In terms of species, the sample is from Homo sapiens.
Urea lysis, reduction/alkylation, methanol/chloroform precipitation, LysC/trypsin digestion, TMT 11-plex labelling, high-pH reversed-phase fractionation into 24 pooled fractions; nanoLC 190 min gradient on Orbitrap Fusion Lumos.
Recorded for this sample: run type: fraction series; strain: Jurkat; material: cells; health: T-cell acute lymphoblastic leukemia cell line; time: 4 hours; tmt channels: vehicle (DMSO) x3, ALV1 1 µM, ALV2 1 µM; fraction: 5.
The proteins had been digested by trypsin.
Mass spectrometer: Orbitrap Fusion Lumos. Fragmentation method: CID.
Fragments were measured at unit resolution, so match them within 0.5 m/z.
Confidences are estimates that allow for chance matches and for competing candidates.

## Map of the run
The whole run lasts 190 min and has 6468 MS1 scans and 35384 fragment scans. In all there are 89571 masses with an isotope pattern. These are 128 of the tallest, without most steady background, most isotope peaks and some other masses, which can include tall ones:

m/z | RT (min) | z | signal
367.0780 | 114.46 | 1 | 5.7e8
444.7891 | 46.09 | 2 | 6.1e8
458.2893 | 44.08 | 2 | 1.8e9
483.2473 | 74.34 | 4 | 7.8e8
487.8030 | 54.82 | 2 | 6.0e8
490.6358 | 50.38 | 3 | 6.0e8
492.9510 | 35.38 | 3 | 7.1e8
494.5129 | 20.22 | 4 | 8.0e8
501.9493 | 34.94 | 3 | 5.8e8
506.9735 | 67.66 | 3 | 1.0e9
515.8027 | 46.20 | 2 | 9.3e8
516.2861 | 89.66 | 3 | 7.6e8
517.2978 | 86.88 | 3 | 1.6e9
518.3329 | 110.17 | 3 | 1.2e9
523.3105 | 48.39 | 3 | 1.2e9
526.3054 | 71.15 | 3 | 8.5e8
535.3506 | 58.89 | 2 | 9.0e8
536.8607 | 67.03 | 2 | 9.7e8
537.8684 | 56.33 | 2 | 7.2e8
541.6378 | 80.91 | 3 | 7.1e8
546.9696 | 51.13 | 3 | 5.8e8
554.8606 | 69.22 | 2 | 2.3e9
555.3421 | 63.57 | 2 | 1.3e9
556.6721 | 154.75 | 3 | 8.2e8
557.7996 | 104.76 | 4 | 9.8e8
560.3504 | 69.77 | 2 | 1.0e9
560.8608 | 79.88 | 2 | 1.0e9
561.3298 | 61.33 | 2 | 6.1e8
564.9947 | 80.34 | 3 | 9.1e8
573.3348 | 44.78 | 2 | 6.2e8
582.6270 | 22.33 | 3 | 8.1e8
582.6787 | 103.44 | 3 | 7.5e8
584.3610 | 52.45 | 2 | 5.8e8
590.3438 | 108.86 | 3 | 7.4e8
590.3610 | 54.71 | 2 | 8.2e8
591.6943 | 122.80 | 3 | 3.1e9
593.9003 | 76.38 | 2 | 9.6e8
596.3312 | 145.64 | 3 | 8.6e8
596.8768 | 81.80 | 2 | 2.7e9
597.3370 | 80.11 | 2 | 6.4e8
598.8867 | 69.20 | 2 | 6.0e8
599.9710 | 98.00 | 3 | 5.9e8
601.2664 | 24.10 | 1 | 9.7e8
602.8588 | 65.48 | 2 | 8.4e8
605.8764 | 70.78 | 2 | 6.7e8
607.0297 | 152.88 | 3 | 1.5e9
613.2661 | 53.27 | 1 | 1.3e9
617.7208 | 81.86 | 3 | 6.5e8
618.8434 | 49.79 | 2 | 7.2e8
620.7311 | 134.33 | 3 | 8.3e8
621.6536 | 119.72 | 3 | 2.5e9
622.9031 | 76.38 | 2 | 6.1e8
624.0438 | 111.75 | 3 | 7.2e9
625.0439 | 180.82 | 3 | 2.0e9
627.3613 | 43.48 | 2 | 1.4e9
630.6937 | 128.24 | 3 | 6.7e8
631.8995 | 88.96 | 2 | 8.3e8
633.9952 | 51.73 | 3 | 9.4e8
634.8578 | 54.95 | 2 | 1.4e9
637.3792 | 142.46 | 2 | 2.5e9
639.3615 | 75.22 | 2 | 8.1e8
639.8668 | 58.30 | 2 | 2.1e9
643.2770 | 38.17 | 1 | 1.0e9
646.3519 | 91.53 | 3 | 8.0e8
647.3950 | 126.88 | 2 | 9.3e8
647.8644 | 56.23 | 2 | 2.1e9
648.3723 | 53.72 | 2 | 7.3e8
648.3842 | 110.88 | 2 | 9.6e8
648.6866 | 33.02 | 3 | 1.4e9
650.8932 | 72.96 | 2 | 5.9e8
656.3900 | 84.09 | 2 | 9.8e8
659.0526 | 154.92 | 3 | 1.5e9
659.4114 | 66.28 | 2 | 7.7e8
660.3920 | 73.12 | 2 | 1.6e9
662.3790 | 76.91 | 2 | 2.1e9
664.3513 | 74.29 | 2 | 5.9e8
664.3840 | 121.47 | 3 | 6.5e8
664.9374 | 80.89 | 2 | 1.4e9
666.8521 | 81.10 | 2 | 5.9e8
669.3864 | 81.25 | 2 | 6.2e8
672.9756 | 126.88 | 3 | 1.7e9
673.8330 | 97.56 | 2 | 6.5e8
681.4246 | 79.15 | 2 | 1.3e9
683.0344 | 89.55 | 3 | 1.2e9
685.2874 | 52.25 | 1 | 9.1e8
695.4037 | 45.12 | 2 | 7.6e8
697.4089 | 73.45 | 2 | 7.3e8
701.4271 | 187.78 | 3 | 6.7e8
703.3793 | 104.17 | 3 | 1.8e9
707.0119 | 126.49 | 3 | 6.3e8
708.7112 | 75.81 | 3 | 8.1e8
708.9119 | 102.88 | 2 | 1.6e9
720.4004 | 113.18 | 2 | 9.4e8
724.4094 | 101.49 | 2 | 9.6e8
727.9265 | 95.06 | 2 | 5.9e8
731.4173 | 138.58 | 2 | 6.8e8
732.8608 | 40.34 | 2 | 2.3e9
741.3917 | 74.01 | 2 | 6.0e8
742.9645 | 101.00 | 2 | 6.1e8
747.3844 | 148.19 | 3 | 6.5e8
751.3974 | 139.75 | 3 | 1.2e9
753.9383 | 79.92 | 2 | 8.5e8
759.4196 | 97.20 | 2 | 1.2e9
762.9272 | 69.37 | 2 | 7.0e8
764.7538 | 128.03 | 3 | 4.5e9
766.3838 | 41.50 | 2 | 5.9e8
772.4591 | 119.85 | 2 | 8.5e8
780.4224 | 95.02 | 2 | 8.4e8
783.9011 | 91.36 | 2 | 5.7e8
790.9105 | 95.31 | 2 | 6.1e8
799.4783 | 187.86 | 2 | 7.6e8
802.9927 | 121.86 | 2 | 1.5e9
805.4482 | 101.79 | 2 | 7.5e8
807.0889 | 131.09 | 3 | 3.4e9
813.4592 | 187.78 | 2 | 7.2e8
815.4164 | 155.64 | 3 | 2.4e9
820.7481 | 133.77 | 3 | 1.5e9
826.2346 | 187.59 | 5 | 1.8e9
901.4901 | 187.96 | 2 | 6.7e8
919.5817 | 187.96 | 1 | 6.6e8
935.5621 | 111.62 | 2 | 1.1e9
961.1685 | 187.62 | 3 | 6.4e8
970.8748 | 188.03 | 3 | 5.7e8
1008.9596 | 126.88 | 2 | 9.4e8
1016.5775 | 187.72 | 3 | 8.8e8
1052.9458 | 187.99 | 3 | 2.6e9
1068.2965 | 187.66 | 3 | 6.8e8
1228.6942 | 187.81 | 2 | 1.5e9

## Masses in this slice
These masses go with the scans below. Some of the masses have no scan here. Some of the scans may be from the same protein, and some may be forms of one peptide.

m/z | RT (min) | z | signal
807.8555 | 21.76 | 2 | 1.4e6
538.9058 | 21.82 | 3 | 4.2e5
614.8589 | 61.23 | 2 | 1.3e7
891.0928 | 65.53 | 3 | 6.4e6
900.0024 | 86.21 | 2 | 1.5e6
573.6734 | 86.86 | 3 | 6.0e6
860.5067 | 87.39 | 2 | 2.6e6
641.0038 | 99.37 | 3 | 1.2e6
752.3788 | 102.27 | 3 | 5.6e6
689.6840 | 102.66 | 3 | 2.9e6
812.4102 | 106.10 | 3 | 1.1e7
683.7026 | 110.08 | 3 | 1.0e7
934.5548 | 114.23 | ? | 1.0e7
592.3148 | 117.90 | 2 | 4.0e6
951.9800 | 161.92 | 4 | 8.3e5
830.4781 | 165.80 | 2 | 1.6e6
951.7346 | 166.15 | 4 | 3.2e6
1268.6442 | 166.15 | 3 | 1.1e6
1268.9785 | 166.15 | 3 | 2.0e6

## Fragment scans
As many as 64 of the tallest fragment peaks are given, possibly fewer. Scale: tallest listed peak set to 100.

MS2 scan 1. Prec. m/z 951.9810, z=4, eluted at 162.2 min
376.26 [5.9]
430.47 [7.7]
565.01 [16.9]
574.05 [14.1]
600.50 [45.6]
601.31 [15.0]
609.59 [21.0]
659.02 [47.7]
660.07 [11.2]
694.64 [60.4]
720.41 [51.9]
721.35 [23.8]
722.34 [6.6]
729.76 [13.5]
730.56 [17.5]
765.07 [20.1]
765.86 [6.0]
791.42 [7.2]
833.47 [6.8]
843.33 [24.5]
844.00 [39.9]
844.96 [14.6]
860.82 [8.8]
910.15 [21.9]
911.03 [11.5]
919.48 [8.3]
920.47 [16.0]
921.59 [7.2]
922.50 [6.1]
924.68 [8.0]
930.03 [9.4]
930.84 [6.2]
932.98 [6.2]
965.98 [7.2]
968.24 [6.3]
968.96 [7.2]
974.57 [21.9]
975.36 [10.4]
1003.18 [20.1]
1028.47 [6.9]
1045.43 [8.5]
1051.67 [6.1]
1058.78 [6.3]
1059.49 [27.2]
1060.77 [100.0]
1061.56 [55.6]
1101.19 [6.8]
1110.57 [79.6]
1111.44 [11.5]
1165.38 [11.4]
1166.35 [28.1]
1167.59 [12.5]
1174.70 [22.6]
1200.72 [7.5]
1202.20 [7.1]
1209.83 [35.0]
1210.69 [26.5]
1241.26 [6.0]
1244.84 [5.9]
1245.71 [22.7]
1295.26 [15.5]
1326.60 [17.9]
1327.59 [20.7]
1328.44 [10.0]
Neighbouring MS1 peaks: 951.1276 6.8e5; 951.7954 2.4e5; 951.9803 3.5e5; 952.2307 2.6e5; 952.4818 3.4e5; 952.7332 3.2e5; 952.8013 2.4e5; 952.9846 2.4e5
Interpreted peaks: y15 2+ = 910.15; y16 2+ +E = 974.57; y17 2+ +G = 1003.18; y18 2+ +N[Deamidated] = 1060.77; y21 2+ +AQV = 1209.83; b9 2+ = 574.05; b11 2+ +AV = 659.02; b12 2+ +A = 694.64; y18-H2O 2+ = 1051.67; y19-H2O 2+ = 1101.19; b17-H2O 2+ = 920.47; y9 or b8 = 1045.43
Peptide call: [TMT6plex]-QISSTLADTAVAAQVN[Deamidated]GEPYDLERPLETDSDLR
Probability correct: 75%
From: Threonine--tRNA ligase, mitochondrial (TARS2, Q9BW92), if the peptide is right

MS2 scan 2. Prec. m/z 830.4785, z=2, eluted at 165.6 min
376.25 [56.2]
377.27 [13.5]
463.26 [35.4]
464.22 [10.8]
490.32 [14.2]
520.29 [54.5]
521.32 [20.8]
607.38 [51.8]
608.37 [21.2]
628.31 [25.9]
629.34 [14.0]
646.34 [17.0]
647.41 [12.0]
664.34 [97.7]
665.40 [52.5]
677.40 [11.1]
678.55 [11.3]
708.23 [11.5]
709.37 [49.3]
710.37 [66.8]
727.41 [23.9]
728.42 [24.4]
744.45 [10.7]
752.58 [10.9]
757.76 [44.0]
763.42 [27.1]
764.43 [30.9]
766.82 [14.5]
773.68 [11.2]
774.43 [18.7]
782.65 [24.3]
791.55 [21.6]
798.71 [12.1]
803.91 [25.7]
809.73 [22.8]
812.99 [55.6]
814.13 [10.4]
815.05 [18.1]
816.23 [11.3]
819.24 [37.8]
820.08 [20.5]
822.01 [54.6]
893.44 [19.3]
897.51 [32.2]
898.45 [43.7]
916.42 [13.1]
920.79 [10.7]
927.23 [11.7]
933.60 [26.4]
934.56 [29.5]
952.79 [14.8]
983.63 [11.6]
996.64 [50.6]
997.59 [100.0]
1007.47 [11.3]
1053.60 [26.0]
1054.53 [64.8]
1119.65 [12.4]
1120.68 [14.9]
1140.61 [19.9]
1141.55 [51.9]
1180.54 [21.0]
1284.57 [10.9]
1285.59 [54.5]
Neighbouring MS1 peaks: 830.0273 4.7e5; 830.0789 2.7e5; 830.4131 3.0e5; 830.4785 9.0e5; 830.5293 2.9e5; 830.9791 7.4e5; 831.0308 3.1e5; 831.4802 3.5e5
Interpreted peaks: no assignments
Peptide call: no reliable match

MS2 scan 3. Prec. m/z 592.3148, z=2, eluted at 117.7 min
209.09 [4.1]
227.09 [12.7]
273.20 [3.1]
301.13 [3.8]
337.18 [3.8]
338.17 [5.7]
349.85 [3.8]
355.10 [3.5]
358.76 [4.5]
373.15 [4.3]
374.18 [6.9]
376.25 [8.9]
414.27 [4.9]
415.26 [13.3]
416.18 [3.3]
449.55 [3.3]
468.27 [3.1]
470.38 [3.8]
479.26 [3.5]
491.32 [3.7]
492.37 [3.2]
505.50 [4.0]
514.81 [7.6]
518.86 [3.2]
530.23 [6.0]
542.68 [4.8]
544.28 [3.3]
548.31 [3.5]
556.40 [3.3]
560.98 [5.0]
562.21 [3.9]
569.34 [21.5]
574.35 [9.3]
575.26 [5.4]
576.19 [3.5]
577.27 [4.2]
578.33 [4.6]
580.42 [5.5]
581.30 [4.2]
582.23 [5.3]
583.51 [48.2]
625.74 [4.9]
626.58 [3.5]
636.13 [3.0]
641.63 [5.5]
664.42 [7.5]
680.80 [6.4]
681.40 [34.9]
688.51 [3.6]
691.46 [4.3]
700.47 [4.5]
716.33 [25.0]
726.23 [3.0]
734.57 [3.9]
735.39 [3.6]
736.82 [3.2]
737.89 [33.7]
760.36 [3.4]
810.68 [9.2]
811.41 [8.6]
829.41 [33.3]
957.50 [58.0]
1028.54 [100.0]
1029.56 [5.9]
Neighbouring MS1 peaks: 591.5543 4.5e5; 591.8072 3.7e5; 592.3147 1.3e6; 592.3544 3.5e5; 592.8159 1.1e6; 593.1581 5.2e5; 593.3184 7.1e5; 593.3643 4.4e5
Interpreted peaks: y2 +AH = 227.09; y3 +Q = 355.10; y4 +L = 468.27; b2 +[TMT6plex]-WN = 530.23; b3 +W = 716.33; b4 +L = 829.41; b5 +Q = 957.50; b6 +A = 1028.54; y2-H2O = 209.09; y3-H2O = 337.18; y3-NH3 = 338.17; b4-H2O = 811.41; prec-H2O 2+ = 583.51; b6 13C = 1029.56
Peptide call: [TMT6plex]-WNWLQAH
Probability correct: 99%
From: KAT8 regulatory NSL complex subunit 1 (KANSL1, Q7Z3B3)

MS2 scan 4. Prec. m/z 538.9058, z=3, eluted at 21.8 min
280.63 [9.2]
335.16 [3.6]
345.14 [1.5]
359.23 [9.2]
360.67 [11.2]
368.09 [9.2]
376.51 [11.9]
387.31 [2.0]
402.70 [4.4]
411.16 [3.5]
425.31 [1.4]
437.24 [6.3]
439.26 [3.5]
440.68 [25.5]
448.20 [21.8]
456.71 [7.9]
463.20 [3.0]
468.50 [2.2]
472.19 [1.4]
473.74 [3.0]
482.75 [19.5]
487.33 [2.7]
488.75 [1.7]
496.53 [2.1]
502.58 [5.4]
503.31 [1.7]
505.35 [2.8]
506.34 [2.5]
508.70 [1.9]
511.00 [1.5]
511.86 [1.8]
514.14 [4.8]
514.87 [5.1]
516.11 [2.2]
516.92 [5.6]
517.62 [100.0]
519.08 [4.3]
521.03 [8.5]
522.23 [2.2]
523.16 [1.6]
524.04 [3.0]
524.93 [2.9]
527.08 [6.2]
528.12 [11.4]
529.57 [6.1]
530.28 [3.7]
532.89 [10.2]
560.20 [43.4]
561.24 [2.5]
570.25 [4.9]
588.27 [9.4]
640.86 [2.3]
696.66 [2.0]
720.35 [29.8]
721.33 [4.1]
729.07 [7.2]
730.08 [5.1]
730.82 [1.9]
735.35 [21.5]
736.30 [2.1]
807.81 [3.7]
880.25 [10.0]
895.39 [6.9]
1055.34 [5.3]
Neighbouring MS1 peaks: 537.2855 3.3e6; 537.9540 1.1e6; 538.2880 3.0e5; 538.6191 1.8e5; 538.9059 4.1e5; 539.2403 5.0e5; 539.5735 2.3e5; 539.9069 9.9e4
Interpreted peaks: y2 +C[Carbamidomethyl]R = 335.16; y3 +Q = 463.20; y4 +P = 560.20; y4 2+ = 280.63; y5 +C[Carbamidomethyl] = 720.35; y5 2+ = 360.67; y6 +C[Carbamidomethyl] = 880.25; y6 2+ = 440.68; y7 2+ +F = 514.14; b2 +[TMT6plex]-QE = 487.33; b3 +T = 588.27; b4 +F = 735.35; b5 +C[Carbamidomethyl] = 895.39; b5 2+ = 448.20; b6 +C[Carbamidomethyl] = 1055.34; b6 2+ = 528.12; b8 2+ +PQ = 640.86; b3-H2O = 570.25; prec-H2O 3+ = 532.89; y4 13C = 561.24; y5 13C = 721.33; b4 13C = 736.30
Peptide call: [TMT6plex]-QETFC[Carbamidomethyl]C[Carbamidomethyl]PQC[Carbamidomethyl]R
Probability correct: 98%
From: E3 ubiquitin-protein ligase TRIM38 (TRIM38, O00635)

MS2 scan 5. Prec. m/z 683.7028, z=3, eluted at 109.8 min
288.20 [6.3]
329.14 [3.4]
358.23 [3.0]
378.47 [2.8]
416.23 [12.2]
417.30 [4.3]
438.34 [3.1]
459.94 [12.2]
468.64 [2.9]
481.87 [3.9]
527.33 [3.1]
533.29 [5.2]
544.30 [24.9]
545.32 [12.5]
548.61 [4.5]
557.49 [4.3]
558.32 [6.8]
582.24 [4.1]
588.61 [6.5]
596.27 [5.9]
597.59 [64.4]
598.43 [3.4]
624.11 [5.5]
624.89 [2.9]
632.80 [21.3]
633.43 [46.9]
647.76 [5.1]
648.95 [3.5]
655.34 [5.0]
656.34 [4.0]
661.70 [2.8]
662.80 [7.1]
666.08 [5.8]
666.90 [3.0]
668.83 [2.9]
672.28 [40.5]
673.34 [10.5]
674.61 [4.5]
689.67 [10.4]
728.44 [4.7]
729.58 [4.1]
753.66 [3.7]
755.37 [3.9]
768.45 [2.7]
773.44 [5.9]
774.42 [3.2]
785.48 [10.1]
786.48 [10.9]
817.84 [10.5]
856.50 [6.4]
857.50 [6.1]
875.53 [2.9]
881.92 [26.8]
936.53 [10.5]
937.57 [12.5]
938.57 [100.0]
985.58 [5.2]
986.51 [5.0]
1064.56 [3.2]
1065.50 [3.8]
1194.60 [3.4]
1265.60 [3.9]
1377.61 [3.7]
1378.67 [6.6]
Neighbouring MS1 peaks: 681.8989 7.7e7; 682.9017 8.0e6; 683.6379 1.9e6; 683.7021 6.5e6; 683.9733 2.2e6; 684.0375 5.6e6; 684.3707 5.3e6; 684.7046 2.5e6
Interpreted peaks: y2 +IR = 288.20; y3 +Q = 416.23; y4 +Q = 544.30; y5 +Q = 672.28; y6 +L = 785.48; y7 +A = 856.50; y8 +E = 985.58; y9 2+ +Q = 557.49; b1 +[TMT6plex]-Q = 358.23; b3 +SL = 558.32; b5 +QS = 773.44; b6 +Y = 936.53; b7 +Q = 1064.56; b8 2+ +E = 597.59; b9 2+ +A = 632.80; b10 2+ +L = 689.67; b12 2+ +QQ = 817.84; b13 2+ +Q = 881.92; y4-NH3 = 527.33; y5-NH3 = 655.34; y6-NH3 = 768.45; y5 13C = 673.34; b5 13C = 774.42
Peptide call: [TMT6plex]-QSLQSYQEALQQQIR
Probability correct: 99%
From: Centrosome and spindle pole-associated protein 1 (CSPP1, Q1MSJ5)

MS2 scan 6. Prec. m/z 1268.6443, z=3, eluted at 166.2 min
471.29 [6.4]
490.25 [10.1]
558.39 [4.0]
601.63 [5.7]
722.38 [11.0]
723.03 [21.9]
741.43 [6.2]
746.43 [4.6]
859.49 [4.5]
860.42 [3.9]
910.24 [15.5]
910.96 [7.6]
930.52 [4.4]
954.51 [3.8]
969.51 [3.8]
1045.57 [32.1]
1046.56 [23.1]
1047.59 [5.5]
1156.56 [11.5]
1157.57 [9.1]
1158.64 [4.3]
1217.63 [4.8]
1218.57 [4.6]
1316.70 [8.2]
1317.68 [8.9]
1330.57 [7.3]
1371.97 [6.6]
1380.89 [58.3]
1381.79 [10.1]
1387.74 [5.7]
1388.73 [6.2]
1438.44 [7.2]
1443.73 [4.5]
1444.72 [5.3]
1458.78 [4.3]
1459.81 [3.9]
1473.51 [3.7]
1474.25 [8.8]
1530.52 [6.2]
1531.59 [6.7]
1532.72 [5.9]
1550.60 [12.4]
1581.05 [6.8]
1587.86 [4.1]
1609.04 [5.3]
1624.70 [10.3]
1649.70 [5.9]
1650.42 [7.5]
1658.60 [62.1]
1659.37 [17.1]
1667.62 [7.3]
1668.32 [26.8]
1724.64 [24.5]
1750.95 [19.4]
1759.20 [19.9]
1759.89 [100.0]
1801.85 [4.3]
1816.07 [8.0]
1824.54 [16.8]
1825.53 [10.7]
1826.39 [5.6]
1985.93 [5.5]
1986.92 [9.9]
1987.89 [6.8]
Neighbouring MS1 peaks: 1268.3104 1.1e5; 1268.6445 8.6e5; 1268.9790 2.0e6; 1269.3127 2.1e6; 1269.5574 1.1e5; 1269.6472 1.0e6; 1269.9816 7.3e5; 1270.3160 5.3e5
Interpreted peaks: y4 = 490.25; y11 = 1330.57; y12 +L = 1443.73; y12 2+ = 722.38; y15 2+ +PYD = 910.24; y27 2+ = 1473.51; y31 2+ = 1667.62; b2 +[TMT6plex]-QI = 471.29; b3 +S = 558.39; b5 +ST = 746.43; b6 +L = 859.49; b10 = 1217.63; b11 +V = 1316.70; b12 +A = 1387.74; b13 +A = 1458.78; b18 = 1985.93; b31 2+ = 1759.20; y15-NH3 = 1801.85; y17-H2O = 1986.92; y9 or b8 = 1045.57; b10 13C = 1218.57; b12 13C = 1388.73; b13 13C = 1459.81; y17-H2O 13C = 1987.89
Peptide call: [TMT6plex]-QISSTLADTAVAAQVNGEPYDLERPLETDSDLR
Probability correct: 99%
From: Threonine--tRNA ligase, mitochondrial (TARS2, Q9BW92)

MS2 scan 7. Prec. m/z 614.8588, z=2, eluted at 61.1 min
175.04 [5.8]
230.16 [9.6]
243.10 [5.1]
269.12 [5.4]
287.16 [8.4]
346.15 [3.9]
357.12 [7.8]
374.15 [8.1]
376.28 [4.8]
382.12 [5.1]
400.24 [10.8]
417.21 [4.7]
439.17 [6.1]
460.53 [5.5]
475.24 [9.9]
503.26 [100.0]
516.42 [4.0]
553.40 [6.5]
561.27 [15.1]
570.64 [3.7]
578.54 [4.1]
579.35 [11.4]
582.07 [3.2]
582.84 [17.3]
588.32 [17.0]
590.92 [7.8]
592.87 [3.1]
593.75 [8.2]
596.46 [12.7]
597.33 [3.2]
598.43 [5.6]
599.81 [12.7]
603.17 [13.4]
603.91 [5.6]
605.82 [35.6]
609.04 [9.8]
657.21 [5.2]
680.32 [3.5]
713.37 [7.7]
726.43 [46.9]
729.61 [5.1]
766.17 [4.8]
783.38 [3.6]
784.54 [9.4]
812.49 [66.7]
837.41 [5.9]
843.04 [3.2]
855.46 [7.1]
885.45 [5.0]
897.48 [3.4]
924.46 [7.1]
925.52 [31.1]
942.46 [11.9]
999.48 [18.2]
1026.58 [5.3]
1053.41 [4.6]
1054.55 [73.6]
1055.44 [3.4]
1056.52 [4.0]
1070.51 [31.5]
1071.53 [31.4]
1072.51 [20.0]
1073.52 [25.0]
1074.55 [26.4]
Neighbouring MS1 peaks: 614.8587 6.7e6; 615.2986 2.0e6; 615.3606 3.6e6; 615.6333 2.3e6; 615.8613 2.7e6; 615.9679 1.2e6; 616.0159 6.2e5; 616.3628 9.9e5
Interpreted peaks: y1 +R = 175.04; y3 +LE = 417.21; y4 +V = 516.42; y6 +LP = 726.43; y7 +E = 855.46; y8 +S = 942.46; b1 +[TMT6plex]-G = 287.16; b2 +S = 374.15; b3 +E = 503.26; b5 +LP = 713.37; b6 +V = 812.49; b7 +L = 925.52; b8 +E = 1054.55; y3-NH3 = 400.24; y7-H2O = 837.41; y8-H2O = 924.46; b4-H2O = 598.43; a2 = 346.15; a3 = 475.24; a4 = 588.32; a8 = 1026.58; prec-H2O 2+ = 605.82; b8 13C = 1055.44
Peptide call: [TMT6plex]-GSELPVLER
Probability correct: 99%
From: Threonine--tRNA ligase, mitochondrial (TARS2, Q9BW92)

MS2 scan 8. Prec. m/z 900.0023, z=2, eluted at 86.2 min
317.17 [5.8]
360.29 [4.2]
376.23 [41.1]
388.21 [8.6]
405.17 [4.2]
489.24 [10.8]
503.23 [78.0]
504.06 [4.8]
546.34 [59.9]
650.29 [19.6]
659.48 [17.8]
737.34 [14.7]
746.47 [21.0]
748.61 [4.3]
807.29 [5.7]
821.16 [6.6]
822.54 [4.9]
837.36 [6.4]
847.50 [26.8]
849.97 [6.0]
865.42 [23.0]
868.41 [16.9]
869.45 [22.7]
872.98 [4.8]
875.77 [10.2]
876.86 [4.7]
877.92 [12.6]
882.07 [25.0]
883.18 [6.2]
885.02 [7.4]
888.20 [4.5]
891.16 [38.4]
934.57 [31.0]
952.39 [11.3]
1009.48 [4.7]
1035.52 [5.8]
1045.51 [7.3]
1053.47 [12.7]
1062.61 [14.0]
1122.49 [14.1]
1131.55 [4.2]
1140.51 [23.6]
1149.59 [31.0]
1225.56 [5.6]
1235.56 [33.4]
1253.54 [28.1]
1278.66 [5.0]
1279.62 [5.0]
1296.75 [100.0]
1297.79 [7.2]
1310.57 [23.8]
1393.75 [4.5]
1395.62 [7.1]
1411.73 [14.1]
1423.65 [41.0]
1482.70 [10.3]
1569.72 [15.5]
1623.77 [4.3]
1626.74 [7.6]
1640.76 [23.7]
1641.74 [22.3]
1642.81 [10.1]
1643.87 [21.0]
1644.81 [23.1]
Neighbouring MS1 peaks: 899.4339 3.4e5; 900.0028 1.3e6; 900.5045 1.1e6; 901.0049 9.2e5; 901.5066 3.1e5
Interpreted peaks: y1 +K[TMT6plex] = 376.23; y2 +I = 489.24; y3 +G = 546.34; y4 +I = 659.48; y5 +S = 746.47; y6 +T = 847.50; y7 +S = 934.57; y8 +Q = 1062.61; y9 +S = 1149.59; y10 +F = 1296.75; y11 +D = 1411.73; y12 +A = 1482.70; b1 +[TMT6plex]-S = 317.17; b2 +A = 388.21; b3 +D = 503.23; b4 +F = 650.29; b5 +S = 737.34; b6 +Q = 865.42; b7 +S = 952.39; b8 +T = 1053.47; b9 +S = 1140.51; b10 +I = 1253.54; b11 +G = 1310.57; b12 +I = 1423.65; y8-NH3 = 1045.51; y9-H2O = 1131.55; y10-H2O = 1278.66; y11-H2O = 1393.75; b8-H2O = 1035.52; b9-H2O = 1122.49; b10-H2O = 1235.56; a2 = 360.29; a6 = 837.36; a10 = 1225.56; a12 = 1395.62; prec-H2O 2+ = 891.16; b3 13C = 504.06; y10 13C = 1297.79
Peptide call: [TMT6plex]-SADFSQSTSIGIK[TMT6plex]
Probability correct: 99%
From: Fanconi anemia group I protein (FANCI, Q9NVI1)

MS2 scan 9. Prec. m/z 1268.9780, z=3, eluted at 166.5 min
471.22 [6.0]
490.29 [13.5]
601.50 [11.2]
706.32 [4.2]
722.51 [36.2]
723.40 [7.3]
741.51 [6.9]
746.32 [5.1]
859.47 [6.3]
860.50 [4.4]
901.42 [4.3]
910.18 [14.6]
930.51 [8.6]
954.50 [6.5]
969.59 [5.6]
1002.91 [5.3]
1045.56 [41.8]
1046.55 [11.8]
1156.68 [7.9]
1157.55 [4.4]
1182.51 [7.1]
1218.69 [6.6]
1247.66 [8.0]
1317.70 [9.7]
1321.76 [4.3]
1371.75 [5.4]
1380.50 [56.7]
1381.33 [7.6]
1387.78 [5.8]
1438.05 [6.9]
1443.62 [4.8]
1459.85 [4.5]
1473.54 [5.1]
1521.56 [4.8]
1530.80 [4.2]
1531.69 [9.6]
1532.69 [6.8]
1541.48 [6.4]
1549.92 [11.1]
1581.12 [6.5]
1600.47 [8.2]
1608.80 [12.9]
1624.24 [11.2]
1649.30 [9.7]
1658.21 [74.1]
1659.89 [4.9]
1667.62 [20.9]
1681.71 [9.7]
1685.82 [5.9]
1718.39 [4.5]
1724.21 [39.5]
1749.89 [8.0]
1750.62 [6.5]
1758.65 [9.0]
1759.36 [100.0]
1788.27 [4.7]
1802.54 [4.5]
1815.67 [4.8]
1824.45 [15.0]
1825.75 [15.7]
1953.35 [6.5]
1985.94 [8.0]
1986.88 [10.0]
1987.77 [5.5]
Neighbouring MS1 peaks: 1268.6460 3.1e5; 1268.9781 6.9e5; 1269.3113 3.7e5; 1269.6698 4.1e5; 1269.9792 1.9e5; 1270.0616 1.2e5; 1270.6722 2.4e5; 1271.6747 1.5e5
Against scan 6, this peptide measures about 1.00 Da heavier. Recurring here: that scan's b12, b31 2+, y4, y12, y12 2+, y15 2+, y27 2+ and y31 2+.
Interpreted peaks: y4 = 490.29; y6 +TD = 706.32; y10 2+ = 601.50; y12 +LE = 1443.62; y12 2+ = 722.51; y15 2+ +PYD = 910.18; y17 2+ +GE = 1002.91; y26 2+ = 1438.05; y27 2+ +A = 1473.54; y30 2+ +STL = 1624.24; y31 2+ +S = 1667.62; y32 2+ +I = 1724.21; b2 +[TMT6plex]-QI = 471.22; b5 +SST = 746.32; b6 +L = 859.47; b7 +A = 930.51; b12 = 1387.78; b15 +AQV = 1685.82; b29 2+ = 1658.21; b31 2+ +SD = 1759.36; b29-H2O 2+ = 1649.30; b8 or y9 = 1045.56; y25 2+ or b24 2+ = 1380.50; b6 13C = 860.50
Peptide call: [TMT6plex]-QISSTLADTAVAAQVN[Deamidated]GEPYDLERPLETDSDLR
Probability correct: 60%
Competing matches: [TMT6plex]-QISSTLADTAVAAQVNGEPYDLERPLETDSDLR via the M+1 peak, 25%
A deamidated peptide is hard to tell from a heavier isotope of the unmodified one.
From: Threonine--tRNA ligase, mitochondrial (TARS2, Q9BW92)

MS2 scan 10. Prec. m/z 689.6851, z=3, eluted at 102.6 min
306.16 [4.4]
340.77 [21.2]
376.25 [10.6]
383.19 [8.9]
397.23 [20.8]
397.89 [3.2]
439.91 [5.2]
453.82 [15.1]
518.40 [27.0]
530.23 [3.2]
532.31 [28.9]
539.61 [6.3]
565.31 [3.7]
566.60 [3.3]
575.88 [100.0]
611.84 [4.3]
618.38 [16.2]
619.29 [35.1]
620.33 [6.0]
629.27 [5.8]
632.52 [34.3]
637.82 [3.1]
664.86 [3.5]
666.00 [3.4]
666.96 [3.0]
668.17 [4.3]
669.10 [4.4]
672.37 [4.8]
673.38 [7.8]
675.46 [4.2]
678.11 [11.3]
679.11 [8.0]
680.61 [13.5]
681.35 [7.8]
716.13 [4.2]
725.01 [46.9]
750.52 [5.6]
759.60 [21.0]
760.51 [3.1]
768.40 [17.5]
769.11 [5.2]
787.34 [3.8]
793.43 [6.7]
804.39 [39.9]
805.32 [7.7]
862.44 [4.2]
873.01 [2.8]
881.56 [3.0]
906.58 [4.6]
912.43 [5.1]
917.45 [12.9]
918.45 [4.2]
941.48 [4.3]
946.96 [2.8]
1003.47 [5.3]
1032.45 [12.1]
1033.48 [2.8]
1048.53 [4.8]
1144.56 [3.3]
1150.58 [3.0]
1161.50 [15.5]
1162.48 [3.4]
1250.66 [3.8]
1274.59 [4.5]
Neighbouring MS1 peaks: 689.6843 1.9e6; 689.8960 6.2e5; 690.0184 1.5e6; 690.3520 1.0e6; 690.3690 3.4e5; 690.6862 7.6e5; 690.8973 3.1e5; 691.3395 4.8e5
Interpreted peaks: y2 +MR = 306.16; y4 +PE = 532.31; y5 +S = 619.29; y7 +NA = 804.39; y8 +I = 917.45; y9 +D = 1032.45; y10 +E = 1161.50; y11 +L = 1274.59; y11 2+ = 637.82; b3 +[TMT6plex]-TPH = 565.31; b4 2+ +D = 340.77; b5 +I = 793.43; b5 2+ = 397.23; b6 +L = 906.58; b6 2+ = 453.82; b7 2+ +E = 518.40; b8 +D = 1150.58; b8 2+ = 575.88; b9 2+ +I = 632.52; b11 2+ +NA = 725.01; b12 2+ +S = 768.40; b14 2+ +PE = 881.56; b15 2+ +M = 946.96; y6-H2O = 672.37; y7-NH3 = 787.34; b10-H2O 2+ = 680.61; b12-H2O 2+ = 759.60; y5 13C = 620.33; y7 13C = 805.32; y8 13C = 918.45; y9 13C = 1033.48; y10 13C = 1162.48
Peptide call: [TMT6plex]-TPHDILEDINASPEMR
Probability correct: 99%
From: Nuclear receptor coactivator 3 (NCOA3, Q9Y6Q9)

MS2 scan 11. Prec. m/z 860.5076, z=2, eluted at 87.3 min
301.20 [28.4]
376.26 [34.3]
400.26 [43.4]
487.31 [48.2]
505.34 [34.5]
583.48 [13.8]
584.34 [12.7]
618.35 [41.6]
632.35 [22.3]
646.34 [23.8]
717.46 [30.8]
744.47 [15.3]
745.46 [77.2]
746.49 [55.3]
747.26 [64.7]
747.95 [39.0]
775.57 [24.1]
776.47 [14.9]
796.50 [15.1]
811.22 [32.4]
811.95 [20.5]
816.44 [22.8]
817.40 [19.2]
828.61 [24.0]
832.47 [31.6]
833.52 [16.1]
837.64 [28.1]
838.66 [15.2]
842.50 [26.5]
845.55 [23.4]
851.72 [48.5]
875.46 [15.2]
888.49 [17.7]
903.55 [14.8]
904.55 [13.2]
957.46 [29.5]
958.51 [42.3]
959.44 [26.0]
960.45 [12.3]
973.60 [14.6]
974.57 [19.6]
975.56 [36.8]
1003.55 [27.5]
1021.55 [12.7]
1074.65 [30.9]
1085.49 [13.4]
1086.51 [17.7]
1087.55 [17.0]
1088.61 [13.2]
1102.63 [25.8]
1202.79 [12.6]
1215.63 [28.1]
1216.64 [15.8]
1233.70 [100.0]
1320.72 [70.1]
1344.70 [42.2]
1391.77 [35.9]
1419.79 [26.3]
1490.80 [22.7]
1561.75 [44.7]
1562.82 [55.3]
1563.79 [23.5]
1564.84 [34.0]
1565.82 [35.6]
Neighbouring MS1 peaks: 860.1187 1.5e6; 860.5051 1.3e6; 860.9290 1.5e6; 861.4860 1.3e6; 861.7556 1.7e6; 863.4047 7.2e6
Interpreted peaks: y1 +K[TMT6plex] = 376.26; y2 +Q[Deamidated] = 505.34; y4 +LQ = 746.49; y5 +S = 833.52; y6 +A = 904.55; y7 +A = 975.56; y8 +V = 1074.65; y11 +TSE = 1391.77; b4 = 646.34; b5 +V = 745.46; b6 +A = 816.44; b8 +AS = 974.57; b10 +LQ = 1215.63; b11 +Q[Deamidated] = 1344.70; y2-H2O = 487.31; a1 = 301.20; a4 = 618.35; a5 = 717.46; prec-H2O 2+ = 851.72; b10 13C = 1216.64
Peptide call: [TMT6plex]-VTSEVAASLQQ[Deamidated]K[TMT6plex]
Probability correct: 85%
Competing matches: [TMT6plex]-VTSEVAASLQ[Deamidated]QK[TMT6plex], 5%
From: G patch domain-containing protein 2-like (GPATCH2L, Q9NWQ4)

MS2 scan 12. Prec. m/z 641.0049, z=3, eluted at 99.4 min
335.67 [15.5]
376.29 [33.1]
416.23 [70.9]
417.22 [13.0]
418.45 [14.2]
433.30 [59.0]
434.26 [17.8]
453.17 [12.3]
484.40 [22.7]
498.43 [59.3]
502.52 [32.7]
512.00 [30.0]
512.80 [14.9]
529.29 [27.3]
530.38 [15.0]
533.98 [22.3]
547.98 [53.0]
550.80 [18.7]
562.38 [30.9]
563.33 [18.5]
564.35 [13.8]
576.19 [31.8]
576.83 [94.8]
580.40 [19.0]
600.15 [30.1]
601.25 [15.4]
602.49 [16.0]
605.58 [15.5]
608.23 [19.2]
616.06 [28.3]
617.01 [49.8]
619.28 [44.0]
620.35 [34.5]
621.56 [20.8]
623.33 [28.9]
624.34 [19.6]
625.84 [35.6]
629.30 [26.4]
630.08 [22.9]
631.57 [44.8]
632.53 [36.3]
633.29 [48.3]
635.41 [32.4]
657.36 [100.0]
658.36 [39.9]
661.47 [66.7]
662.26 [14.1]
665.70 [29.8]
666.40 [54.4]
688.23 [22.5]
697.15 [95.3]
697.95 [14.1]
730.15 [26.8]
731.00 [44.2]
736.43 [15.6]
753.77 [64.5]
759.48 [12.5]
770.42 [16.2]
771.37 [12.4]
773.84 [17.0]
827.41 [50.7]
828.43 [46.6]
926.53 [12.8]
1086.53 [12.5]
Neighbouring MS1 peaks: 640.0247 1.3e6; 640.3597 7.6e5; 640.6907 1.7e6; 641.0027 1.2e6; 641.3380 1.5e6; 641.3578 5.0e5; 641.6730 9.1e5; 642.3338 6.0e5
Interpreted peaks: y4 = 416.23; y5 +I = 529.29; y6 +A = 600.15; y7 +G = 657.36; y8 +L = 770.42; y9 +G = 827.41; y10 +V = 926.53; y11 +C[Carbamidomethyl] = 1086.53; y14 2+ +HTF = 736.43; b5 2+ = 418.45; b6 2+ +C[Carbamidomethyl] = 498.43; b7 2+ +V = 547.98; b8 2+ +G = 576.19; b9 2+ +L = 633.29; b10 2+ +G = 661.47; b11 2+ +A = 697.15; b12 2+ +I = 753.77; y4 13C = 417.22; y6 13C = 601.25; y7 13C = 658.36
Peptide call: [TMT6plex]-GYHTFC[Carbamidomethyl]VGLGAIPSGR
Probability correct: 99%
From: PHD finger protein 10 (PHF10, Q8WUB8)

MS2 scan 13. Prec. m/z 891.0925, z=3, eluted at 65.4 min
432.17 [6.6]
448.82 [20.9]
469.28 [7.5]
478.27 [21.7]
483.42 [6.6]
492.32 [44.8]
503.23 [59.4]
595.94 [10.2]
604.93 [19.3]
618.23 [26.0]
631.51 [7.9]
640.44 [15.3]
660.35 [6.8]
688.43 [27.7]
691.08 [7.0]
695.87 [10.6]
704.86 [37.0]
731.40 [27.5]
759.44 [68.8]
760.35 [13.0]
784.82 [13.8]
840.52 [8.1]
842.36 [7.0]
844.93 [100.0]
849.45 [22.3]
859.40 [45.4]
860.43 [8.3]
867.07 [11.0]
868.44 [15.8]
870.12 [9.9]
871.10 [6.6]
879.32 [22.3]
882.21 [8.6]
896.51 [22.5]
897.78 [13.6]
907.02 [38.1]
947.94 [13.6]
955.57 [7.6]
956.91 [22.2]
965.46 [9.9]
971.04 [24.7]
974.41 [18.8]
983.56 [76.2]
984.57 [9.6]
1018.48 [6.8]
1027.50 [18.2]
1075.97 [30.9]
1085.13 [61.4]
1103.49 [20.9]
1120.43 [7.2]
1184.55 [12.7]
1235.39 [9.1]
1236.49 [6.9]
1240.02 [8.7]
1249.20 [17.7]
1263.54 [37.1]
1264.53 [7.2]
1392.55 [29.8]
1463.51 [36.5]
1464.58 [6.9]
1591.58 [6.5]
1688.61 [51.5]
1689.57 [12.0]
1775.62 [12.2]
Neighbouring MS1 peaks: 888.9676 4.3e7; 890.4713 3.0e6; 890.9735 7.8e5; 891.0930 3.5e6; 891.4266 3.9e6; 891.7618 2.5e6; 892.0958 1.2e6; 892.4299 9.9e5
Interpreted peaks: y3 +QER = 432.17; y4 +A = 503.23; y5 +D = 618.23; y6 +L = 731.40; y7 +Q = 859.40; y8 +D = 974.41; y9 +E = 1103.49; y10 +C[Carbamidomethyl] = 1263.54; y11 +E = 1392.55; y12 +A = 1463.51; y13 +Q = 1591.58; y14 +P = 1688.61; y14 2+ = 844.93; y15 +S = 1775.62; y16 2+ +H = 956.91; b2 +[TMT6plex]-TF = 478.27; b4 +PL = 688.43; b5 +A = 759.44; b6 +H = 896.51; b6 2+ = 448.82; b7 +S = 983.56; b7 2+ = 492.32; b9 2+ +PQ = 604.93; b10 2+ +A = 640.44; b11 2+ +E = 704.86; b12 2+ +C[Carbamidomethyl] = 784.82; b13 2+ +E = 849.45; b14 2+ +D = 907.02; b15 2+ +Q = 971.04; b16 2+ +L = 1027.50; b17 2+ +D = 1085.13; b18 2+ +A = 1120.43; b19 2+ +Q = 1184.55; b20 2+ +E = 1249.20; y7-NH3 = 842.36; y15-H2O 2+ = 879.32; y16-H2O 2+ = 947.94; b7-H2O = 965.46; b10-H2O 2+ = 631.51; b11-H2O 2+ = 695.87; b13-H2O 2+ = 840.52; b16-H2O 2+ = 1018.48; b17-H2O 2+ = 1075.97; b20-H2O 2+ = 1240.02; a4 = 660.35; a7 = 955.57; b5 13C = 760.35; y7 13C = 860.43; b7 13C = 984.57; y10 13C = 1264.53; y12 13C = 1464.58; y14 13C = 1689.57
Peptide call: [TMT6plex]-TFPLAHSPQAEC[Carbamidomethyl]EDQLDAQER
Probability correct: 99%
From: KAT8 regulatory NSL complex subunit 1 (KANSL1, Q7Z3B3)

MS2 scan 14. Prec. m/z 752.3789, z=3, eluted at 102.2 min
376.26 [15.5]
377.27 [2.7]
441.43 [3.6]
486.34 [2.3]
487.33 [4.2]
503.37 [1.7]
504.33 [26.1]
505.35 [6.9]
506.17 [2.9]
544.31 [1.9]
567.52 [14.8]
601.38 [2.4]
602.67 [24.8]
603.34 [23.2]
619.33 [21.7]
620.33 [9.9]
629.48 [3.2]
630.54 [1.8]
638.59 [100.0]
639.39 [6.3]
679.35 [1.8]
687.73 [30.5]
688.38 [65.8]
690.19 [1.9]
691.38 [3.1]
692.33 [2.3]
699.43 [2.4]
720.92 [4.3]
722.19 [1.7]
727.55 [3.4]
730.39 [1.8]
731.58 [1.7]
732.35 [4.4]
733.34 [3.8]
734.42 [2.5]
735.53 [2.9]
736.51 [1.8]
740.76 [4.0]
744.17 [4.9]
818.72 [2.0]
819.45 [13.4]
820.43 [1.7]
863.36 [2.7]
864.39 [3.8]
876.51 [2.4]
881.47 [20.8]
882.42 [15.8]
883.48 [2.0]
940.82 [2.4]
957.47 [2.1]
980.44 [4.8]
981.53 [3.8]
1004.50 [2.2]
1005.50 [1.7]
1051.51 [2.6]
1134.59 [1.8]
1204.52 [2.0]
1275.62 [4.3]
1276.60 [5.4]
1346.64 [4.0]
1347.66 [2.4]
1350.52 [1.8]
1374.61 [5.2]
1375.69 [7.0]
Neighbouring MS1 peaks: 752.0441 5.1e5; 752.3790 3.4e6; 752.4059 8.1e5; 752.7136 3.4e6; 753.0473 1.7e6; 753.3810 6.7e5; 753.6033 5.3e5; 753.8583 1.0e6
Interpreted peaks: y1 +K[TMT6plex] = 376.26; y2 +Q = 504.33; y3 +D = 619.33; y5 +MM = 881.47; y6 +V = 980.44; y7 +A = 1051.51; b3 +[TMT6plex]-QDA = 544.31; b4 +F = 691.38; b5 +Q = 819.45; b7 +GQ = 1004.50; b8 2+ +E = 567.52; b9 +A = 1204.52; b9 2+ = 602.67; b10 +A = 1275.62; b10 2+ = 638.59; b11 +V = 1374.61; b11 2+ = 687.73; y2-H2O = 486.34; y2-NH3 = 487.33; y3-H2O = 601.38; y4-H2O = 732.35; y5-H2O = 863.36; y5-NH3 = 864.39; b10-H2O 2+ = 629.48; y1 13C = 377.27; y2 13C = 505.35; y3 13C = 620.33; b5 13C = 820.43; y6 13C = 981.53; b7 13C = 1005.50
Peptide call: [TMT6plex]-QDAFQGQEAAVMMDQK[TMT6plex]
Probability correct: 99%
From: Nuclear receptor coactivator 3 (NCOA3, Q9Y6Q9)

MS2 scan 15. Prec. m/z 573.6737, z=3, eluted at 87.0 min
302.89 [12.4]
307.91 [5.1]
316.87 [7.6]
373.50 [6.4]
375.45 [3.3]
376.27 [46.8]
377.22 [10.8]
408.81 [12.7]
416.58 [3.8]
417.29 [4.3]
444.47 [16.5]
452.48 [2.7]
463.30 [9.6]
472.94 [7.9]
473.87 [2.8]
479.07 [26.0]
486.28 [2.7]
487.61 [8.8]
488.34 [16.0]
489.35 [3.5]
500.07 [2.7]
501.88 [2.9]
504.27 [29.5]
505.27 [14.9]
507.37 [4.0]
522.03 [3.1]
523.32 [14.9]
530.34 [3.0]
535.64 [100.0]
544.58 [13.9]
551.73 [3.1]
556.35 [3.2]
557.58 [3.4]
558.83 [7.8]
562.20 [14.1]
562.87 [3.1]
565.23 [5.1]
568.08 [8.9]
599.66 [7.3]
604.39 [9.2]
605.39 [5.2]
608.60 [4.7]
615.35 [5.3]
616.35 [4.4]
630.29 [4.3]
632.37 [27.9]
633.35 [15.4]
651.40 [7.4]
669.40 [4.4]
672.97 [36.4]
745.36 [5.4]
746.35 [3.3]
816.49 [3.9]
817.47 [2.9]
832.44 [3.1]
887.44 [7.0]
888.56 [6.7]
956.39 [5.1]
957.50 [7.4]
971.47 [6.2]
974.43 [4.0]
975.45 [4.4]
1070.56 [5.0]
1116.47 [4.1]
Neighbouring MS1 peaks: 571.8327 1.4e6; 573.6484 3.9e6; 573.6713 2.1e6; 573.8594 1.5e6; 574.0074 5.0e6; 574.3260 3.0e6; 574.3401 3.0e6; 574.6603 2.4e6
Interpreted peaks: y1 +K[TMT6plex] = 376.27; y2 +Q = 504.27; y3 +Q = 632.37; y5 +SL = 832.44; y6 2+ +A = 452.48; b6 = 816.49; b6 2+ = 408.81; b7 +A = 887.44; b7 2+ = 444.47; b9 2+ +SL = 544.58; y2-H2O = 486.28; y3-NH3 = 615.35; b9-H2O 2+ = 535.64; b8 2+ or y7 2+ = 487.61; prec-H2O 3+ = 568.08; y1 13C = 377.22
Peptide call: [TMT6plex]-VTSEVAASLQQK[TMT6plex]
Probability correct: 98%
From: G patch domain-containing protein 2-like (GPATCH2L, Q9NWQ4)

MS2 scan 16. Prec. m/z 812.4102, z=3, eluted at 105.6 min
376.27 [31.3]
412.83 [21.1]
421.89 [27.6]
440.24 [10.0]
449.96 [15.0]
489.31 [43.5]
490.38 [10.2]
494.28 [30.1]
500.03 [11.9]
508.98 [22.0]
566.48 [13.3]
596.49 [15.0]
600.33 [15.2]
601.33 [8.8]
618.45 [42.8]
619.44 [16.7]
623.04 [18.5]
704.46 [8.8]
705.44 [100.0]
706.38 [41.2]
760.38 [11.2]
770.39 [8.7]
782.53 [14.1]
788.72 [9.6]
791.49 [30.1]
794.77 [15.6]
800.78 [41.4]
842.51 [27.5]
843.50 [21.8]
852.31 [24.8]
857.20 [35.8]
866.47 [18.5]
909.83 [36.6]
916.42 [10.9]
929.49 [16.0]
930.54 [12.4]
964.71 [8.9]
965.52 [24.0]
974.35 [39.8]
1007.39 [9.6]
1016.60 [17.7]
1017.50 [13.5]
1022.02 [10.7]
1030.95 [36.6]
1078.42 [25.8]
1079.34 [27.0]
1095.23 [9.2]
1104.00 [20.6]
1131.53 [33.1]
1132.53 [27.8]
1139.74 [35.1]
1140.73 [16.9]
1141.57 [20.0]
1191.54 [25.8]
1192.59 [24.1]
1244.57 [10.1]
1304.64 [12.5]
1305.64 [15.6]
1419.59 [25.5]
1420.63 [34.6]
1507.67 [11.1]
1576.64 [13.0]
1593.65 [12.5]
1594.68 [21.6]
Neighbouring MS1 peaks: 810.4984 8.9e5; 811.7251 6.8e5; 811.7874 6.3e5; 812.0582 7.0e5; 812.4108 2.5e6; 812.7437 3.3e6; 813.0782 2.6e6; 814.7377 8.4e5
Interpreted peaks: y1 +K[TMT6plex] = 376.27; y2 +L = 489.31; y3 +E = 618.45; y4 +S = 705.44; y5 +H = 842.51; y5 2+ = 421.89; y6 +S = 929.49; y7 +S = 1016.60; y7 2+ = 508.98; y8 +D = 1131.53; y8 2+ = 566.48; y9 +L = 1244.57; y9 2+ = 623.04; y12 2+ +C[Carbamidomethyl]AL = 794.77; b2 +[TMT6plex]-PL = 440.24; b3 +C[Carbamidomethyl] = 600.33; b4 +C[Carbamidomethyl] = 760.38; b6 +SC[Carbamidomethyl] = 1007.39; b7 +A = 1078.42; b8 +L = 1191.54; b8 2+ = 596.49; b9 +L = 1304.64; b10 +D = 1419.59; b12 +SS = 1593.65; b14 2+ +HS = 909.83; b15 2+ +E = 974.35; b16 2+ +L = 1030.95; y2 13C = 490.38; y3 13C = 619.44; y4 13C = 706.38; y7 13C = 1017.50; y8 13C = 1132.53; b8 13C = 1192.59
Peptide call: [TMT6plex]-PLC[Carbamidomethyl]C[Carbamidomethyl]SC[Carbamidomethyl]ALLDSSHSELK[TMT6plex]
Probability correct: 99%
From: Protein PML (PML, P29590)

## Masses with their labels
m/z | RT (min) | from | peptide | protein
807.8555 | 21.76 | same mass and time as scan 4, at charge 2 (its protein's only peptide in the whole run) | [TMT6plex]-QETFC[Carbamidomethyl]C[Carbamidomethyl]PQC[Carbamidomethyl]R | TRIM38 (rests on one peptide)
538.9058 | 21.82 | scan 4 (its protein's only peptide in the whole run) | [TMT6plex]-QETFC[Carbamidomethyl]C[Carbamidomethyl]PQC[Carbamidomethyl]R | TRIM38 (rests on one peptide)
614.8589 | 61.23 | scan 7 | [TMT6plex]-GSELPVLER | TARS2
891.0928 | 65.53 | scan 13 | [TMT6plex]-TFPLAHSPQAEC[Carbamidomethyl]EDQLDAQER | KANSL1
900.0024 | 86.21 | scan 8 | [TMT6plex]-SADFSQSTSIGIK[TMT6plex] | FANCI
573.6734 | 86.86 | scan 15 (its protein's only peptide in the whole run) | [TMT6plex]-VTSEVAASLQQK[TMT6plex] | GPATCH2L (rests on one peptide)
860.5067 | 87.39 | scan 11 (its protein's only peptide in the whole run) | [TMT6plex]-VTSEVAASLQQ[Deamidated]K[TMT6plex] | GPATCH2L (rests on one peptide)
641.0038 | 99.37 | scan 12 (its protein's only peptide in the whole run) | [TMT6plex]-GYHTFC[Carbamidomethyl]VGLGAIPSGR | PHF10 (rests on one peptide)
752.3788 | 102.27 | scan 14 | [TMT6plex]-QDAFQGQEAAVMMDQK[TMT6plex] | NCOA3
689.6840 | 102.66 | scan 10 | [TMT6plex]-TPHDILEDINASPEMR | NCOA3
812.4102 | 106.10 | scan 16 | [TMT6plex]-PLC[Carbamidomethyl]C[Carbamidomethyl]SC[Carbamidomethyl]ALLDSSHSELK[TMT6plex] | PML
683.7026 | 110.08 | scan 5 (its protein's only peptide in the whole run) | [TMT6plex]-QSLQSYQEALQQQIR | CSPP1 (rests on one peptide)
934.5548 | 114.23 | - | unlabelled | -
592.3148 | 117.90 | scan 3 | [TMT6plex]-WNWLQAH | KANSL1
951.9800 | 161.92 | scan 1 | [TMT6plex]-QISSTLADTAVAAQVN[Deamidated]GEPYDLERPLETDSDLR (uncertain) | TARS2, if the peptide is right
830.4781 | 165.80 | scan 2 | unlabelled | -
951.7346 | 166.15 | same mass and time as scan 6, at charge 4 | [TMT6plex]-QISSTLADTAVAAQVNGEPYDLERPLETDSDLR | TARS2
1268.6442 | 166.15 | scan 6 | [TMT6plex]-QISSTLADTAVAAQVNGEPYDLERPLETDSDLR | TARS2
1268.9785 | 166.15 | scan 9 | [TMT6plex]-QISSTLADTAVAAQVN[Deamidated]GEPYDLERPLETDSDLR (uncertain) | TARS2

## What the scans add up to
- Scans 3 and 13: 2 peptides of KAT8 regulatory NSL complex subunit 1 (KANSL1, Q7Z3B3). These scans cover residues 449-455 and 1039-1059 of its 1105 residues.
- Scans 6, 7 and 9: 2 peptides of Threonine--tRNA ligase, mitochondrial (TARS2, Q9BW92). These scans cover residues 86-118 and 175-183 of its 718 residues. Scan 1 may belong here too.
- Scans 10 and 14: 2 peptides of Nuclear receptor coactivator 3 (NCOA3, Q9Y6Q9). These scans cover residues 203-218 and 1092-1107 of its 1424 residues.